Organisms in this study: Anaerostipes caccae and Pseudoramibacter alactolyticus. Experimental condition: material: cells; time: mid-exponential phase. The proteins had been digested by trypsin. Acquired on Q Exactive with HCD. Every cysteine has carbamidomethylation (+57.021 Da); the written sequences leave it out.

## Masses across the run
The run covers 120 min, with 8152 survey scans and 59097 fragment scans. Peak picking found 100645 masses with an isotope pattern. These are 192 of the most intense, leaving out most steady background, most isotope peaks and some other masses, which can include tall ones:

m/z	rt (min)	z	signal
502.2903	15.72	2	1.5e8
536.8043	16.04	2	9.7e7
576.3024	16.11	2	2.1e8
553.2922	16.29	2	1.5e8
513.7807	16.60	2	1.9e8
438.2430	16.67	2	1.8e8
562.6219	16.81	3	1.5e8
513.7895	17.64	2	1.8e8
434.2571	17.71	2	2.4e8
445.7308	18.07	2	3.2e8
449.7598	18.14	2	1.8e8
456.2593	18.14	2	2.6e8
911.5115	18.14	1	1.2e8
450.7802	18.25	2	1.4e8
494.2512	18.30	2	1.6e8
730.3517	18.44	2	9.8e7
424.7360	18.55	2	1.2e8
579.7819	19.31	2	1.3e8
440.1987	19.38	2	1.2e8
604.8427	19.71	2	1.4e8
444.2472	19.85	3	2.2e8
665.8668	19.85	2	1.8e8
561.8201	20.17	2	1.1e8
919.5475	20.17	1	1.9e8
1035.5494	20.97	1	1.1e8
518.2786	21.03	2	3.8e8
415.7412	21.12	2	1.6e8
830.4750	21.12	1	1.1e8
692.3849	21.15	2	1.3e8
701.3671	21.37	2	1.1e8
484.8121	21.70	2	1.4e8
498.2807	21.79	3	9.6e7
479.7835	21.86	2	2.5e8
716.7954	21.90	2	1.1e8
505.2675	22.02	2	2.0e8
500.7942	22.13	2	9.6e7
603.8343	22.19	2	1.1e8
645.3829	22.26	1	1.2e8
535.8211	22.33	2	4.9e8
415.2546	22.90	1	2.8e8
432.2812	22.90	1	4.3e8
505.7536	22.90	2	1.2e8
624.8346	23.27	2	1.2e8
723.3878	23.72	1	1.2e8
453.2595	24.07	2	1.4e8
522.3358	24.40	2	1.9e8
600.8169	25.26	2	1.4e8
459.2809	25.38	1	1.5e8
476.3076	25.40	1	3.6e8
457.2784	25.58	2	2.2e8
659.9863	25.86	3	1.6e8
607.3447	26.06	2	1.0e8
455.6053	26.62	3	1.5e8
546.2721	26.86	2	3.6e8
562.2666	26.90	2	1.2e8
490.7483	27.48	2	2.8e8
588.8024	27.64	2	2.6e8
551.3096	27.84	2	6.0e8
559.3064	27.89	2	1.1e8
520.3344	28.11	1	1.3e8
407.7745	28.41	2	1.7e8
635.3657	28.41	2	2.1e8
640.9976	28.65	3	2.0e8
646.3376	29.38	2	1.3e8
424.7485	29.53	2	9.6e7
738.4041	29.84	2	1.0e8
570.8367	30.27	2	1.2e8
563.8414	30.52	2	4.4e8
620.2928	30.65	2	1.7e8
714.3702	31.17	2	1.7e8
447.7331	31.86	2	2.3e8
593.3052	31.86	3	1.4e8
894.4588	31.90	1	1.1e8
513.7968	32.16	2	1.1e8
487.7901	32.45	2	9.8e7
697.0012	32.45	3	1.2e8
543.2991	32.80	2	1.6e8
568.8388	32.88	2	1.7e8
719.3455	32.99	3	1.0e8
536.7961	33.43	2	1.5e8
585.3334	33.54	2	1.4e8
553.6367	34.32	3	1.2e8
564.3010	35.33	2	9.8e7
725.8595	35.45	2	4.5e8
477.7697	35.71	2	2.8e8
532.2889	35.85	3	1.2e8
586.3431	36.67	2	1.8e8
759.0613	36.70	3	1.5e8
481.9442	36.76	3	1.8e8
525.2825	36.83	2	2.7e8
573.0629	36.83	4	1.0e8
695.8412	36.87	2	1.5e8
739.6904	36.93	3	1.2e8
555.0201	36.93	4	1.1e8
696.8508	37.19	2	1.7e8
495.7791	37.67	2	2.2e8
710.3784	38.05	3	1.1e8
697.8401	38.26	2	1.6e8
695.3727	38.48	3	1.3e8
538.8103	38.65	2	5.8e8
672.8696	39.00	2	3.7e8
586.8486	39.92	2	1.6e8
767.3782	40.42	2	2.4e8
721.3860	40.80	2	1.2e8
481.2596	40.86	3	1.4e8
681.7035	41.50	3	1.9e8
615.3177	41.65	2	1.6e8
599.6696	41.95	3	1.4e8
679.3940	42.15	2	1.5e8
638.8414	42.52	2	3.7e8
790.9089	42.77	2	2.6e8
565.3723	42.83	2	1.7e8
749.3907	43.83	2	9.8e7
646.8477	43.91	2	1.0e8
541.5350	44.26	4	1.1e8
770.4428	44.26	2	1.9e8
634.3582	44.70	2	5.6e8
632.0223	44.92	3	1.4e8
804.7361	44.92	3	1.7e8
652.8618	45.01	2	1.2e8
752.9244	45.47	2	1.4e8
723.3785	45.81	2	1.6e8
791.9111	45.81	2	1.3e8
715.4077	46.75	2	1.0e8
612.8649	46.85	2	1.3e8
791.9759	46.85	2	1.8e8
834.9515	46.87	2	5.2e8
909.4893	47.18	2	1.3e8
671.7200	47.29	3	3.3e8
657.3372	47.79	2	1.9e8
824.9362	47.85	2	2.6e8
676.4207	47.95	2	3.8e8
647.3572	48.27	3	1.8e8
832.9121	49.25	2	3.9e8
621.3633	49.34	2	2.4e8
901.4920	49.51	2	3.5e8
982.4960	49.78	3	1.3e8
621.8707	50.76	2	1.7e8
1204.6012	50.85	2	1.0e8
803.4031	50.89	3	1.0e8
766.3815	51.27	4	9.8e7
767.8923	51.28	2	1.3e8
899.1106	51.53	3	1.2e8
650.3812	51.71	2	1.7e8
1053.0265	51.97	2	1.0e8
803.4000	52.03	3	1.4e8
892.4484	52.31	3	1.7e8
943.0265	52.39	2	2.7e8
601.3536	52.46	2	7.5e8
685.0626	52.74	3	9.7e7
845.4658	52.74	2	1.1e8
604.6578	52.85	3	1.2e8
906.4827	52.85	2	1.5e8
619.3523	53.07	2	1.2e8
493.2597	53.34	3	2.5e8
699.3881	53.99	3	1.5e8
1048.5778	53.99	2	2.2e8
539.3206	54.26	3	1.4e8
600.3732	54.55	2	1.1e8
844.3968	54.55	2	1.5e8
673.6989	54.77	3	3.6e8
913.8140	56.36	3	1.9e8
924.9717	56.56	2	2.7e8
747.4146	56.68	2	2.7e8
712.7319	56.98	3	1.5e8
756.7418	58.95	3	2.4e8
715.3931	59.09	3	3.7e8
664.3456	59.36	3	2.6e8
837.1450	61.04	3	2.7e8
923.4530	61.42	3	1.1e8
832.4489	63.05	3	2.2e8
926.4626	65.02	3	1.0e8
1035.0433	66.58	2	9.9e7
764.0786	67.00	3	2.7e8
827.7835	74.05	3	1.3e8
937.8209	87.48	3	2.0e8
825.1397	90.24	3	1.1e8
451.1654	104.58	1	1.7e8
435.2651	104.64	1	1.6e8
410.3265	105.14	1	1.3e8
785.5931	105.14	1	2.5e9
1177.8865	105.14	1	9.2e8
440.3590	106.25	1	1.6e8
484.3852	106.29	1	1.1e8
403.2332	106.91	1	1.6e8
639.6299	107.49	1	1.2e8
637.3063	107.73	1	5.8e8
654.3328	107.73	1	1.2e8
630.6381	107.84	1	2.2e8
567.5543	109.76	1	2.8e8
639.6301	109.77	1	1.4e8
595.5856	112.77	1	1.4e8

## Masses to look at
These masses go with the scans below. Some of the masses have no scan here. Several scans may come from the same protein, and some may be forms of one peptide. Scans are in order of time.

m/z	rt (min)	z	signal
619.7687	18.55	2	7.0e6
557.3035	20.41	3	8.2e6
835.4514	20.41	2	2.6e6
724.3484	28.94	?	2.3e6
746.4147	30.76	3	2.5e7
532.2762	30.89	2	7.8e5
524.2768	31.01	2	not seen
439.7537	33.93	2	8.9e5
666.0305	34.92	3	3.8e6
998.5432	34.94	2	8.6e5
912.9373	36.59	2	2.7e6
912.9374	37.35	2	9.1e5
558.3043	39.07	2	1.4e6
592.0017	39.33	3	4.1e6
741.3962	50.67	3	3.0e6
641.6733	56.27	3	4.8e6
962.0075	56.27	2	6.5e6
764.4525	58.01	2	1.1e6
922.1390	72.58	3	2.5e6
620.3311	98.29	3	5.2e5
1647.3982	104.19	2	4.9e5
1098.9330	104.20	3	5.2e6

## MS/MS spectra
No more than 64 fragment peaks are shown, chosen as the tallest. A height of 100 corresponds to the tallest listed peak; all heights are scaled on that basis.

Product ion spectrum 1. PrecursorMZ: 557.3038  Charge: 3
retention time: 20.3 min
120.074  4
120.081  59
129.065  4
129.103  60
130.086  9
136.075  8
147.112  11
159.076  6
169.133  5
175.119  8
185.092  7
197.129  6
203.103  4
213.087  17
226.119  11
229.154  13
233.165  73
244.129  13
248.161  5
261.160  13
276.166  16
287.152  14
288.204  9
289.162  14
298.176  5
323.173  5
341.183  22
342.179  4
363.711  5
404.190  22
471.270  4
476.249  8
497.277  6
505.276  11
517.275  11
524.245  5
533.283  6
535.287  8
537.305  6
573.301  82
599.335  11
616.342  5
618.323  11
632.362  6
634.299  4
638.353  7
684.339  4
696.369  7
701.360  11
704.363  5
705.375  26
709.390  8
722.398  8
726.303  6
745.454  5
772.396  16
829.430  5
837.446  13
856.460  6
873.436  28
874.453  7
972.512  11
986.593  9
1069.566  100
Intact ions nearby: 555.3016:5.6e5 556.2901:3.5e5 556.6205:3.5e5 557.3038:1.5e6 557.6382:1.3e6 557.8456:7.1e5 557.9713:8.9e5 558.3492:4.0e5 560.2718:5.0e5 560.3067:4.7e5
Marked peaks: y1 +R = 175.119; y2 +T = 276.166; y4 +AE = 476.249; y5 +P = 573.301; y5^2 = 287.152; y6 +Q = 701.360; y7 +A = 772.396; y8 +T = 873.436; y9 +V = 972.512; y10 +P = 1069.566; y10^2 = 535.287; y11^2 +K = 599.335; y13^2 +PD = 705.375; b2 +IF = 261.160; y6-NH3 = 684.339; y6-H2O^2 = 342.179; y13-H2O^2 = 696.369; b6-NH3^2 = 341.183; a2 = 233.165; int(PV-CO) = 169.133; int(PD-CO) = 185.092; int(PV) = 197.129; int(PD) = 213.087; int(QP) = 226.119; int(DK) = 244.129; int(PVT) = 298.176; int(PDKPV) = 537.305; int(PDKPVT) = 638.353; immonium F = 120.081
Candidate: IFPDKPVTAQPAETR (99%)
From: Large ribosomal subunit protein uL16 (rplP, B0MGU4, Anaerostipes caccae)

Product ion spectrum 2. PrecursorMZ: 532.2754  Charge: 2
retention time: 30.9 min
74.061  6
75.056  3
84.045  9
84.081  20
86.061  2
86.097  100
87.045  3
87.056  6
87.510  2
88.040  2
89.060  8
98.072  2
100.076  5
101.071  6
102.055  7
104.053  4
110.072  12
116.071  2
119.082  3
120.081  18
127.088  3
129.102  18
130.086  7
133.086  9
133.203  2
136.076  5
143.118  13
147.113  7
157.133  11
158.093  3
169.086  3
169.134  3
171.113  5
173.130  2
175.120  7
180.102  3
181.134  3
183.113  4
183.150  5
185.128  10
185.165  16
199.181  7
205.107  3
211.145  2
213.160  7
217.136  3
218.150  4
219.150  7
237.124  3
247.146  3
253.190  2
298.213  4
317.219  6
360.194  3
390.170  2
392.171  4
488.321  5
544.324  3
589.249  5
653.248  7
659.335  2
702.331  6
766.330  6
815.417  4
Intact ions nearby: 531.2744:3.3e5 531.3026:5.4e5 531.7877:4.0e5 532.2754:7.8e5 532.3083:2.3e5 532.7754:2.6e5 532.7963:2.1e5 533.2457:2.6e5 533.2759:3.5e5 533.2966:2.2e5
Marked peaks: y1 +R = 175.120; y3 +GC = 392.171; y5 +NM(+15.99) = 653.248; y6 +L = 766.330; b2 +AL = 185.128; b3 +I = 298.213; y1-NH3 = 158.093; y5-CH4SO = 589.249; y6-CH4SO = 702.331; y7-CH4SO = 815.417; a2 = 157.133; immonium L/I = 86.097; immonium N = 87.056; immonium M = 104.053
Candidate: ALILNM(+15.99)GCR (99%)
From: Pyridine nucleotide-disulfide oxidoreductase (ANACAC_02732, B0MGL4, Anaerostipes caccae)

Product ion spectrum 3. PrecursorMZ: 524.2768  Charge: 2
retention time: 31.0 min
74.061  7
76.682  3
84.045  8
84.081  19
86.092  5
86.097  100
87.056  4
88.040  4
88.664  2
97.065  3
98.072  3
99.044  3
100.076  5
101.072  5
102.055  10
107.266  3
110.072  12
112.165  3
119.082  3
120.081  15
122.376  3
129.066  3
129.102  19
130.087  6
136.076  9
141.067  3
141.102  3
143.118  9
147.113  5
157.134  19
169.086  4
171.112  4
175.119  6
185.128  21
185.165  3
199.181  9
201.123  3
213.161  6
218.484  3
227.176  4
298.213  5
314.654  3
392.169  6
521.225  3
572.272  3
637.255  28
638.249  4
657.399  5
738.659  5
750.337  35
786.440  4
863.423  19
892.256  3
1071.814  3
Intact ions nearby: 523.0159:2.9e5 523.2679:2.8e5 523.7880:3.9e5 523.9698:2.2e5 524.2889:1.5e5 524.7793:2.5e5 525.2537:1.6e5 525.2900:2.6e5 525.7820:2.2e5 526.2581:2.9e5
Compared with scan 2, the neutral mass is about 16.00 Da lighter. Recurring here: scan 2's b2, b3, y1 and y3. Moved by the same mass: that scan's y5 to 637.255, y6 to 750.337.
Marked peaks: y1 +R = 175.119; y3 +GC = 392.169; y5 +NM = 637.255; y6 +L = 750.337; y7 +I = 863.423; b2 +AL = 185.128; b3 +I = 298.213; a2 = 157.134; int(LI-CO) = 199.181; int(LI) = 227.176; immonium L/I = 86.097; immonium N = 87.056
Candidate: ALILNMGCR (99%)
From: Pyridine nucleotide-disulfide oxidoreductase (ANACAC_02732, B0MGL4, Anaerostipes caccae)

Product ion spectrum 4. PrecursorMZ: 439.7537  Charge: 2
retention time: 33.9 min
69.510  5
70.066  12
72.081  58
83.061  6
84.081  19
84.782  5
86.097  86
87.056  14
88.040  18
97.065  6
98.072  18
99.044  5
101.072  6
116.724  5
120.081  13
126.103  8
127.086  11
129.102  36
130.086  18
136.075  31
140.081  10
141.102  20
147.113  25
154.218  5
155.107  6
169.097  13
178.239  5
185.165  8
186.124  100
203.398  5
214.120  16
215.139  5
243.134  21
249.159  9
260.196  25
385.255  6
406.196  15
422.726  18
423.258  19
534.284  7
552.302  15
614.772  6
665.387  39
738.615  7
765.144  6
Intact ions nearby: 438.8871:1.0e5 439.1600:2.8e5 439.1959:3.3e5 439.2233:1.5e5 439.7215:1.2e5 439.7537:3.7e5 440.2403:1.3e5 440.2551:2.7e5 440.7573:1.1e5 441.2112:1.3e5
Marked peaks: y1 +K = 147.113; y2 +L = 260.196; y3 +Y = 423.258; y4 +E = 552.302; y5 +L = 665.387; b2 +NV = 214.120; y1-H2O = 129.102; y1-NH3 = 130.086; y4-H2O = 534.284; a1 = 87.056; a2 = 186.124; int(LE-CO) = 215.139; int(LE) = 243.134; int(LEY) = 406.196; immonium V = 72.081; immonium K-NH3 = 84.081; immonium L/I = 86.097; immonium Y = 136.075
Candidate: NVLEYLK (99%)
From: Ribonuclease H (rnhA, B0MJK6, Anaerostipes caccae)

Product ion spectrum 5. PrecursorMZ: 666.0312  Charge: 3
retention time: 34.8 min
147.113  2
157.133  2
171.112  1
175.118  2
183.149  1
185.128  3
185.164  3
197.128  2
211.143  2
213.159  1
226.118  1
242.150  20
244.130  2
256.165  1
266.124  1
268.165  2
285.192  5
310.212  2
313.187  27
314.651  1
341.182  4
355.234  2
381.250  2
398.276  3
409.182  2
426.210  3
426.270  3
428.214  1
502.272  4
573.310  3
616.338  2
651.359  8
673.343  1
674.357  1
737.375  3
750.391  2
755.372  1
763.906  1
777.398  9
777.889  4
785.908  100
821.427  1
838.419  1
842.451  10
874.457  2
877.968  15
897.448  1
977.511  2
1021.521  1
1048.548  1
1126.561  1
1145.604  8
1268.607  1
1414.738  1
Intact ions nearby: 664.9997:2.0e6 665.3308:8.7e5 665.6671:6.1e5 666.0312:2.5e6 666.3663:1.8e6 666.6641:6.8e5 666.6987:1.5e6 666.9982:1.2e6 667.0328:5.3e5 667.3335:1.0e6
Marked peaks: y1 +R = 175.118; y5 = 502.272; y6 +A = 573.310; y7 +T = 674.357; y8 +F = 821.427; y10 +GV = 977.511; y11 +A = 1048.548; y12 +P = 1145.604; y13^2 +R = 651.359; y15^2 +GD = 737.375; y16^2 +P = 785.908; y17^2 +I = 842.451; y18^2 +A = 877.968; b3 +GAI = 242.150; b4 +A = 313.187; b5 +I = 426.270; y16-NH3^2 = 777.398; a4 = 285.192; a5 = 398.276; int(AI-CO) = 157.133; int(IP-CO) = 183.149; int(AI) = 185.128; int(IP) = 211.143; int(PAG) = 226.118; int(AIA) = 256.165; int(IPG) = 268.165; int(PGDR) = 426.210
Candidate: GAIAIPGDRPAGVFTAGAAQR (99%)
From: Pyridine nucleotide-disulfide oxidoreductase (ANACAC_02732, B0MGL4, Anaerostipes caccae)

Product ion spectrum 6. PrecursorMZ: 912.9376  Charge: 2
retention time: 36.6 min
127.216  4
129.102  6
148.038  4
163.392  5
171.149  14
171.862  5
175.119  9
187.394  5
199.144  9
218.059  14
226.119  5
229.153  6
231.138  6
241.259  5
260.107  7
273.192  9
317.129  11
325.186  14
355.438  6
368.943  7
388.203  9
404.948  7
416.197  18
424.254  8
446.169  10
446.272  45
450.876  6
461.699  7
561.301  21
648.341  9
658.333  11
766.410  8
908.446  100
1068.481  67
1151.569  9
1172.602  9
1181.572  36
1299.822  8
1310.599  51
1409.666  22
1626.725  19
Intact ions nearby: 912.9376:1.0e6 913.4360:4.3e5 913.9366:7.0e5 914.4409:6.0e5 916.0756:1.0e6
Marked peaks: y1 +R = 175.119; y4 +GLT = 446.272; y5 +N(+0.98) = 561.301; y8 +PYS = 908.446; y9 +C = 1068.481; y10 +L = 1181.572; y11 +E = 1310.599; y12 +V = 1409.666; y14 +GC = 1626.725; b2 +VV = 199.144; b4 +GC = 416.197; a2 = 171.149; a4 = 388.203; int(GC) = 218.059; int(CV) = 260.107; int(VGC) = 317.129; int(GCVE) = 446.169
Candidate: VVGCVELCPYSN(+0.98)GLTR (99%)
From: Pyridine nucleotide-disulfide oxidoreductase (ANACAC_02732, B0MGL4, Anaerostipes caccae)

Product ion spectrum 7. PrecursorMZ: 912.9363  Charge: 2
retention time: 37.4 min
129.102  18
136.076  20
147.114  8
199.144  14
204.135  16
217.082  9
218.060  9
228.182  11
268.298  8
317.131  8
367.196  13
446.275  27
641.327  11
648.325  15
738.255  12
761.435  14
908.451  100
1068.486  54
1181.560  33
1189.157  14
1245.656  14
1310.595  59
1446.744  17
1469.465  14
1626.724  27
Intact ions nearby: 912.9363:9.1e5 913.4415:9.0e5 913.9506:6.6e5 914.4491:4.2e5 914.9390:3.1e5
The same precursor as scan 6. Shared peaks include that scan's b2, y4, y8, y9, y10, y11 and y14.
Marked peaks: y4 = 446.275; y6 +SN(+0.98) = 648.325; y8 +PY = 908.451; y9 +C = 1068.486; y10 +L = 1181.560; y11 +E = 1310.595; y14 +GCV = 1626.724; b2 +VV = 199.144; int(GC) = 218.060; int(VGC) = 317.131; immonium Y = 136.076
Candidate: VVGCVELCPYSN(+0.98)GLTR (90%)
From: Pyridine nucleotide-disulfide oxidoreductase (ANACAC_02732, B0MGL4, Anaerostipes caccae)

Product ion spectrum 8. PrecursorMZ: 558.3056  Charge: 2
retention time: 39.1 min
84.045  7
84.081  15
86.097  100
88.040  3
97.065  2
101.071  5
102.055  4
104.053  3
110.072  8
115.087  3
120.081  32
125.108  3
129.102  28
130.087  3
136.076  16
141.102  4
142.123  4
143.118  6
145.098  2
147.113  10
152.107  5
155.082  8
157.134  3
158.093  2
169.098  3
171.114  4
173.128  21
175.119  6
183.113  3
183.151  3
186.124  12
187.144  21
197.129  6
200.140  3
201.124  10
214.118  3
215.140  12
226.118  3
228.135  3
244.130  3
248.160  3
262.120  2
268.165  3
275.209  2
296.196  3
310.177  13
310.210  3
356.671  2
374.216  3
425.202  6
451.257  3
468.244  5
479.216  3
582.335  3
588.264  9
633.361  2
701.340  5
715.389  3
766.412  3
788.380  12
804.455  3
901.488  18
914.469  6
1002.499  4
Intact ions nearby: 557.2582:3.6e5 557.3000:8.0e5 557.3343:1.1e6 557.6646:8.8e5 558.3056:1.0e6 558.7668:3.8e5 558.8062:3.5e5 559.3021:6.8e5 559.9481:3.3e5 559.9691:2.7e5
Marked peaks: y1 +K = 147.113; y2 +Y = 310.177; y3 +D = 425.202; y4 +Y = 588.264; y5 +L = 701.340; y6 +S = 788.380; y8 +TL = 1002.499; b2 +LT = 215.140; y1-H2O = 129.102; y1-NH3 = 130.087; b2-H2O = 197.129; b3-H2O = 310.210; a2 = 187.144; int(LS-CO) = 173.128; int(LS-H2O) = 183.113; int(LS) = 201.124; int(SLYD) = 479.216; immonium K-NH3 = 84.081; immonium L/I = 86.097; immonium D = 88.040; immonium Y = 136.076
Candidate: LTLSLYDYK (99%)
From: Ribonuclease H (rnhA, B0MJK6, Anaerostipes caccae)

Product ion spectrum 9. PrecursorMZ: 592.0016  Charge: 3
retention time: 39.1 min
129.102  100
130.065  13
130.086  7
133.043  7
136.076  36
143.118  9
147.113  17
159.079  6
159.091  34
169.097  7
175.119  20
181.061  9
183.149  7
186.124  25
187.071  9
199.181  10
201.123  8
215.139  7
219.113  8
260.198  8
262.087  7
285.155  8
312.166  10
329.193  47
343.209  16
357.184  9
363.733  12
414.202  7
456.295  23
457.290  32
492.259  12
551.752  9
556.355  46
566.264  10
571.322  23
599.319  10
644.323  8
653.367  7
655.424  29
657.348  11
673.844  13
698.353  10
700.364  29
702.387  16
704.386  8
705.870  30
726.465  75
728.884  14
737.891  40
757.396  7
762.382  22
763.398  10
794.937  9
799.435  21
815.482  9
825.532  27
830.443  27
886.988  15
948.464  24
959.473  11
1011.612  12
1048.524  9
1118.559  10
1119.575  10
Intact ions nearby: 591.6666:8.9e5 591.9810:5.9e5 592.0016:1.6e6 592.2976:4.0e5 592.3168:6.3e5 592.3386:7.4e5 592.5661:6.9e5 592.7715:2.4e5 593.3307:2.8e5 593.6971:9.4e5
Marked peaks: y1 +R = 175.119; y3 +PG = 329.193; y4 +K = 457.290; y5 +V = 556.355; y6 +V = 655.424; y7 +A = 726.465; y7^2 = 363.733; y8 +V = 825.532; y9 +W = 1011.612; b2 +GK = 186.124; b4 +GN = 357.184; b6 +LE = 599.319; b7 +Y = 762.382; b8 +W = 948.464; b10 +VA = 1118.559; y3-NH3 = 312.166; b2-NH3 = 169.097; a6 = 571.322; precursor^2 = 886.988; int(GNL) = 285.155; immonium Y = 136.076; immonium W = 159.091
Candidate: GKGNLEYWVAVVKPGR with an M+1 precursor (99%)
From: Large ribosomal subunit protein uL16 (rplP, B0MGU4, Anaerostipes caccae)

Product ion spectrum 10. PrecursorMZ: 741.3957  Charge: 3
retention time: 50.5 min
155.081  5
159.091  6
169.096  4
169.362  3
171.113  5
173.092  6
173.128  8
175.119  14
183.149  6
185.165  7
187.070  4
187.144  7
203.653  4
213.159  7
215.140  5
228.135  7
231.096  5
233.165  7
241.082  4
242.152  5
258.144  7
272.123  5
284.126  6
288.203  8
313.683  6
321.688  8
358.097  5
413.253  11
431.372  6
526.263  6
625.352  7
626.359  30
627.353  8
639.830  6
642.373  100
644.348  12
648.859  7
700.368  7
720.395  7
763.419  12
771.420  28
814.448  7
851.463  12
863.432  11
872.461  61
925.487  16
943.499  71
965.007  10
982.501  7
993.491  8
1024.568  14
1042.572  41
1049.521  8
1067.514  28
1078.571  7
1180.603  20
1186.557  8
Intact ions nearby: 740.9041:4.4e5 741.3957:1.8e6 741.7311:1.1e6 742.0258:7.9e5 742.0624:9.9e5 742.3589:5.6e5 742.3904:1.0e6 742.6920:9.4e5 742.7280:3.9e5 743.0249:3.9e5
Marked peaks: y1 +R = 175.119; y2 +I = 288.203; y5 +PAW = 642.373; y5^2 = 321.688; y6 +E = 771.420; y7 +T = 872.461; y8 +A = 943.499; y9 +V = 1042.572; b4 = 413.253; b8 = 863.432; b10 +FG = 1067.514; b11 +I = 1180.603; y5-NH3 = 625.352; y8-H2O = 925.487; y9-H2O = 1024.568; b10-H2O = 1049.521; int(AT-H2O) = 155.081; int(PA) = 169.096; int(GI) = 171.113; int(AT) = 173.092; int(IV-CO) = 185.165; int(GE) = 187.070; int(IT-CO) = 187.144; int(IV) = 213.159; int(IT) = 215.140; int(TE) = 231.096; immonium W = 159.091
Candidate: GNKITYGEFGIVATEPAWIR (99%)
From: Large ribosomal subunit protein uL16 (rplP, B0MGU4, Anaerostipes caccae)

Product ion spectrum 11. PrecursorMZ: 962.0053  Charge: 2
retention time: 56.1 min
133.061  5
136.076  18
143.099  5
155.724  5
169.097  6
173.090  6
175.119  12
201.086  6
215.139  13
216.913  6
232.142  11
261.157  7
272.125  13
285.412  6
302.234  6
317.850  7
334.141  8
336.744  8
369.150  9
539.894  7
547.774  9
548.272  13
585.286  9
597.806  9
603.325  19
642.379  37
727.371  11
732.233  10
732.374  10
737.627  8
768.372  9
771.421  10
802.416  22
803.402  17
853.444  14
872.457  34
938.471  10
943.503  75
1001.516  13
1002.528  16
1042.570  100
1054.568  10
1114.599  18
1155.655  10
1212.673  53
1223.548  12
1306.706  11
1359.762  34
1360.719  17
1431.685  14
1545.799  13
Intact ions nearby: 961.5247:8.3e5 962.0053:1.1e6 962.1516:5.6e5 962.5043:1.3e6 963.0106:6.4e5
Relative to scan 10, the neutral mass is about 299.17 Da lighter. Recurring here: scan 10's y1, y5, y6, y7, y8 and y9.
Marked peaks: y1 +R = 175.119; y5 = 642.379; y6 +E = 771.421; y7 +T = 872.457; y8 +A = 943.503; y9 +V = 1042.570; y10 +I = 1155.655; y11 +G = 1212.673; y12 +F = 1359.762; y14 +GE = 1545.799; b2 +IT = 215.139; b7 = 768.372; int(PA) = 169.097; int(GEF) = 334.141; immonium Y = 136.076
Candidate: ITYGEFGIVATEPAWIR (99%)
From: Large ribosomal subunit protein uL16 (rplP, B0MGU4, Anaerostipes caccae)

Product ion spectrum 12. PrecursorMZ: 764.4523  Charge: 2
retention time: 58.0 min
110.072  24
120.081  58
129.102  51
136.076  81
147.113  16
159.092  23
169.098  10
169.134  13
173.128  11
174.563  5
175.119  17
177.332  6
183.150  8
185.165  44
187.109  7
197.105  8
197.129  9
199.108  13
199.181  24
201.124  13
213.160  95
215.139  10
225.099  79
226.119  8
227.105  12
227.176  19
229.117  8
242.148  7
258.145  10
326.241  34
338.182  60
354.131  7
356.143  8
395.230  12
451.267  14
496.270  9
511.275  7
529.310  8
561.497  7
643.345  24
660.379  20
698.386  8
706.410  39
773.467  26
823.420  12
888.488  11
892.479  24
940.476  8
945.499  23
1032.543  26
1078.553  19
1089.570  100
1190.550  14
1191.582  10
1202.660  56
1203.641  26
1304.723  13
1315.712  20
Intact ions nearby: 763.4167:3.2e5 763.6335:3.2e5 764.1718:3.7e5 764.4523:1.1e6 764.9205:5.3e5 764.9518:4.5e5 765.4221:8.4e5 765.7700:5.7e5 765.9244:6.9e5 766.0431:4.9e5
Marked peaks: y1 +R = 175.119; y6 = 660.379; y7 +I = 773.467; y8 +D = 888.488; y10 +SG = 1032.543; y11 +G = 1089.570; y12 +L = 1202.660; b2 +VL = 213.160; b3 +I = 326.241; y14-NH3^2 = 706.410; a2 = 185.165; int(LGS) = 258.145
Candidate: VLILGSGDIGLIMAR (99%)
From: Pyridine nucleotide-disulfide oxidoreductase (ANACAC_02732, B0MGL4, Anaerostipes caccae)

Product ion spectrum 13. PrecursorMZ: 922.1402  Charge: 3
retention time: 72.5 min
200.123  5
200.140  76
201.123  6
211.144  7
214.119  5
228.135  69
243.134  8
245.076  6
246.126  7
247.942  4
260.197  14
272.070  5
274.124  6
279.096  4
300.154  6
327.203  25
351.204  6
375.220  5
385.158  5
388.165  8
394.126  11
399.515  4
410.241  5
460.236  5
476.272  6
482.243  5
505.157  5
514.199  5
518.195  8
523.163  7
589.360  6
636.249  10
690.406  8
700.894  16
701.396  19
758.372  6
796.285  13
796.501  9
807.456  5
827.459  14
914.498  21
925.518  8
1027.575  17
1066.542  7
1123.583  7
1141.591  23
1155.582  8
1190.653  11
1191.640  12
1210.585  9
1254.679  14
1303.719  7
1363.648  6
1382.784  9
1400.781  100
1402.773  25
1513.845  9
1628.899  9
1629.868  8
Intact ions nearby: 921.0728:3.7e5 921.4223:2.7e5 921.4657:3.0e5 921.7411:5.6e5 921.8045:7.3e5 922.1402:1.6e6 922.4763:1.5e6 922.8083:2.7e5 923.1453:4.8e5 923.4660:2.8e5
Marked peaks: y2 +IK = 260.197; y3 +D = 375.220; y4 +T = 476.272; y5 +I = 589.360; y6 +T = 690.406; y7 +H = 827.459; y8 +S = 914.498; y9 +L = 1027.575; y10 +Y = 1190.653; y11 +L = 1303.719; y12 +P = 1400.781; y12^2 = 700.894; y13 +I = 1513.845; y14 +D = 1628.899; b2 +NI = 228.135; b3 +V = 327.203; y12-H2O = 1382.784; y18-NH3^2 = 1066.542; y20-NH3^2 = 1210.585; a2 = 200.140; int(LS) = 201.123; int(IP) = 211.144; int(LE) = 243.134; int(ED) = 245.076; int(CL-CO) = 246.126; int(CL) = 274.124; int(DY) = 279.096; int(VQC) = 388.165; int(DYD) = 394.126; int(CLED) = 518.195; y12^2 iso1 = 701.396
Candidate: NIVQCLEDYDIPLYLSHTITDIK with an M+1 precursor (99%)
From: Pyridine nucleotide-disulfide oxidoreductase (ANACAC_02732, B0MGL4, Anaerostipes caccae)

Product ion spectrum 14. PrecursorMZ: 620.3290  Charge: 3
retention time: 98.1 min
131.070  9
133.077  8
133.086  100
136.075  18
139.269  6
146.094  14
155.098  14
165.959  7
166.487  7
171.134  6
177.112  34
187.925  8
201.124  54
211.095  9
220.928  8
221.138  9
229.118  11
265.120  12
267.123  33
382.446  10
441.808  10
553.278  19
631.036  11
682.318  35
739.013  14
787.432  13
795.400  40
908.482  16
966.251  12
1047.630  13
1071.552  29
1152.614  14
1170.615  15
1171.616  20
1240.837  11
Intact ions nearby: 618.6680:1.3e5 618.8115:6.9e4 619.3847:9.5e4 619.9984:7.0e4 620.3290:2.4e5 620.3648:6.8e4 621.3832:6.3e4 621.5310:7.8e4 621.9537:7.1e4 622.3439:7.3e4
Marked peaks: y4 = 553.278; y5 +E = 682.318; y6 +I = 795.400; y7 +L = 908.482; y8 +Y = 1071.552; y9 +V = 1170.615; b2 +DI = 229.118; b7 = 787.432; y9-H2O = 1152.614; a2 = 201.124; int(TY) = 265.120; immonium Y = 136.075; y9 iso1 = 1171.616
Candidate: DIFAQIVYLIENTYR with an M+1 precursor (98%)
From: Ribonuclease H (rnhA, B0MJK6, Anaerostipes caccae)

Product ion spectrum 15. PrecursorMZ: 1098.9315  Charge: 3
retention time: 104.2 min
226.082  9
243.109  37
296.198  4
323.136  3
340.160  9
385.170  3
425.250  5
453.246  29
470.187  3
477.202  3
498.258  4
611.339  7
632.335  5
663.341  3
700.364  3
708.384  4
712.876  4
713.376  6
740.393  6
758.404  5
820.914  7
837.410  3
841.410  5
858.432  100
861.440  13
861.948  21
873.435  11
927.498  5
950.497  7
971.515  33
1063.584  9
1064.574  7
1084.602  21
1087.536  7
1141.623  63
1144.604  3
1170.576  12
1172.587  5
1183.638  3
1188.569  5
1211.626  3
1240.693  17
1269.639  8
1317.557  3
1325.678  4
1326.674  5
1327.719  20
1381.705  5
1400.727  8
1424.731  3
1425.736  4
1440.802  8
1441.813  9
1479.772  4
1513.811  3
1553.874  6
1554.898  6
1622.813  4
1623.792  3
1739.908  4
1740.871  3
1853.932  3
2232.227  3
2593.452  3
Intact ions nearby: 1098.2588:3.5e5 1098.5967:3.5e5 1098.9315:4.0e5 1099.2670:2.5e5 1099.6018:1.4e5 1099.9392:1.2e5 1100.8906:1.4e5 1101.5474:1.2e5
Marked peaks: y5 = 632.335; y7 +PE = 858.432; y8 +I = 971.515; y9 +L = 1084.602; y10 +G = 1141.623; y11 +V = 1240.693; y12 +S = 1327.719; y13 +L = 1440.802; y14 +L = 1553.874; b2 +NQ = 243.109; b3 +P = 340.160; b4 +I = 453.246; b8 = 837.410; b9 +I = 950.497; b10 +I = 1063.584; b12 +FD = 1325.678; b13 +V = 1424.731; b16 +DTV = 1739.908; y7-NH3 = 841.410; b2-NH3 = 226.082; b3-NH3 = 323.136; b15-H2O = 1622.813; b15-NH3 = 1623.792; a4 = 425.250; int(PGTE) = 385.170; int(PENE) = 470.187; int(PGTEI) = 498.258; int(PGTEII) = 611.339; b12 iso1 = 1326.674; b13 iso1 = 1425.736; y13 iso1 = 1441.813
Candidate: NQPIPGTEIIFDVDTVLLSVGLIPENELTR with an M+2 precursor (99%)
From: Pyridine nucleotide-disulfide oxidoreductase (ANACAC_02732, B0MGL4, Anaerostipes caccae)

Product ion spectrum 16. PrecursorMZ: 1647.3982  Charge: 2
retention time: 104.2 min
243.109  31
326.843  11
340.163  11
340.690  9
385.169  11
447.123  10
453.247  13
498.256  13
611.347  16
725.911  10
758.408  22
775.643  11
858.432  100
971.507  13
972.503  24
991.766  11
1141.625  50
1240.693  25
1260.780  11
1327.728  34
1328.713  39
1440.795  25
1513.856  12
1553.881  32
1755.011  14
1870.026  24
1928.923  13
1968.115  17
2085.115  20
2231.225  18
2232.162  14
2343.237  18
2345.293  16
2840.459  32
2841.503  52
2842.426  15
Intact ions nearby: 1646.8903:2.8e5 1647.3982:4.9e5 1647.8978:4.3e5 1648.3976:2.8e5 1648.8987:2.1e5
Marked peaks: y7 = 858.432; y8 +I = 971.507; y10 +GL = 1141.625; y11 +V = 1240.693; y12 +S = 1327.728; y13 +L = 1440.795; y14 +L = 1553.881; y18 = 1968.115; b2 +NQ = 243.109; b3 +P = 340.163; b4 +I = 453.247; int(PGTEI) = 498.256; y8 iso1 = 972.503
Candidate: NQPIPGTEIIFDVDTVLLSVGLIPENELTR with an M+1 precursor (90%)
From: Pyridine nucleotide-disulfide oxidoreductase (ANACAC_02732, B0MGL4, Anaerostipes caccae)

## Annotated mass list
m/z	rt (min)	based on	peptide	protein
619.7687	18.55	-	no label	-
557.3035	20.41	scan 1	IFPDKPVTAQPAETR	rplP
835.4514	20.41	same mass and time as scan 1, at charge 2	IFPDKPVTAQPAETR	rplP
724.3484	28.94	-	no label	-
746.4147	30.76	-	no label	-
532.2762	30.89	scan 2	ALILNM(+15.99)GCR	Pyridine nucleotide-disulfide oxidoreductase (B0MGL4)
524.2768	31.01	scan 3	ALILNMGCR	Pyridine nucleotide-disulfide oxidoreductase (B0MGL4)
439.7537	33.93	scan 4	NVLEYLK	rnhA
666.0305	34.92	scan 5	GAIAIPGDRPAGVFTAGAAQR	Pyridine nucleotide-disulfide oxidoreductase (B0MGL4)
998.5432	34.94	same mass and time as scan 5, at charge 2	GAIAIPGDRPAGVFTAGAAQR	Pyridine nucleotide-disulfide oxidoreductase (B0MGL4)
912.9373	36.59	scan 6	VVGCVELCPYSN(+0.98)GLTR	Pyridine nucleotide-disulfide oxidoreductase (B0MGL4)
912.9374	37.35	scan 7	VVGCVELCPYSN(+0.98)GLTR	Pyridine nucleotide-disulfide oxidoreductase (B0MGL4)
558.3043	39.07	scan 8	LTLSLYDYK	rnhA
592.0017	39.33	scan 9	GKGNLEYWVAVVKPGR with an M+1 precursor	rplP
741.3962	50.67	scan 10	GNKITYGEFGIVATEPAWIR	rplP
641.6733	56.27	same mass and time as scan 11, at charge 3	ITYGEFGIVATEPAWIR	rplP
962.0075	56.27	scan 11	ITYGEFGIVATEPAWIR	rplP
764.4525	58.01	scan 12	VLILGSGDIGLIMAR	Pyridine nucleotide-disulfide oxidoreductase (B0MGL4)
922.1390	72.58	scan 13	NIVQCLEDYDIPLYLSHTITDIK with an M+1 precursor	Pyridine nucleotide-disulfide oxidoreductase (B0MGL4)
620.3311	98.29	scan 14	DIFAQIVYLIENTYR with an M+1 precursor	rnhA
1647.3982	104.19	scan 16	NQPIPGTEIIFDVDTVLLSVGLIPENELTR with an M+1 precursor	Pyridine nucleotide-disulfide oxidoreductase (B0MGL4)
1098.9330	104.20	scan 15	NQPIPGTEIIFDVDTVLLSVGLIPENELTR with an M+2 precursor	Pyridine nucleotide-disulfide oxidoreductase (B0MGL4)

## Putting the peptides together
- Scans 1, 9, 10 and 11: 4 peptides of Large ribosomal subunit protein uL16 (rplP, B0MGU4, Anaerostipes caccae). These scans cover residues 24-43, 68-82 and 86-101 of its 145 residues.
- Scans 2, 3, 5, 6, 7, 12, 13, 15 and 16: 6 peptides of Pyridine nucleotide-disulfide oxidoreductase (ANACAC_02732, B0MGL4, Anaerostipes caccae). These scans cover residues 111-119, 124-144, 157-171, 180-218 and 235-264 of its 421 residues.
- Scans 4, 8 and 14: 3 peptides of Ribonuclease H (rnhA, B0MJK6, Anaerostipes caccae). These scans cover residues 326-332, 360-368 and 557-571 of its 577 residues.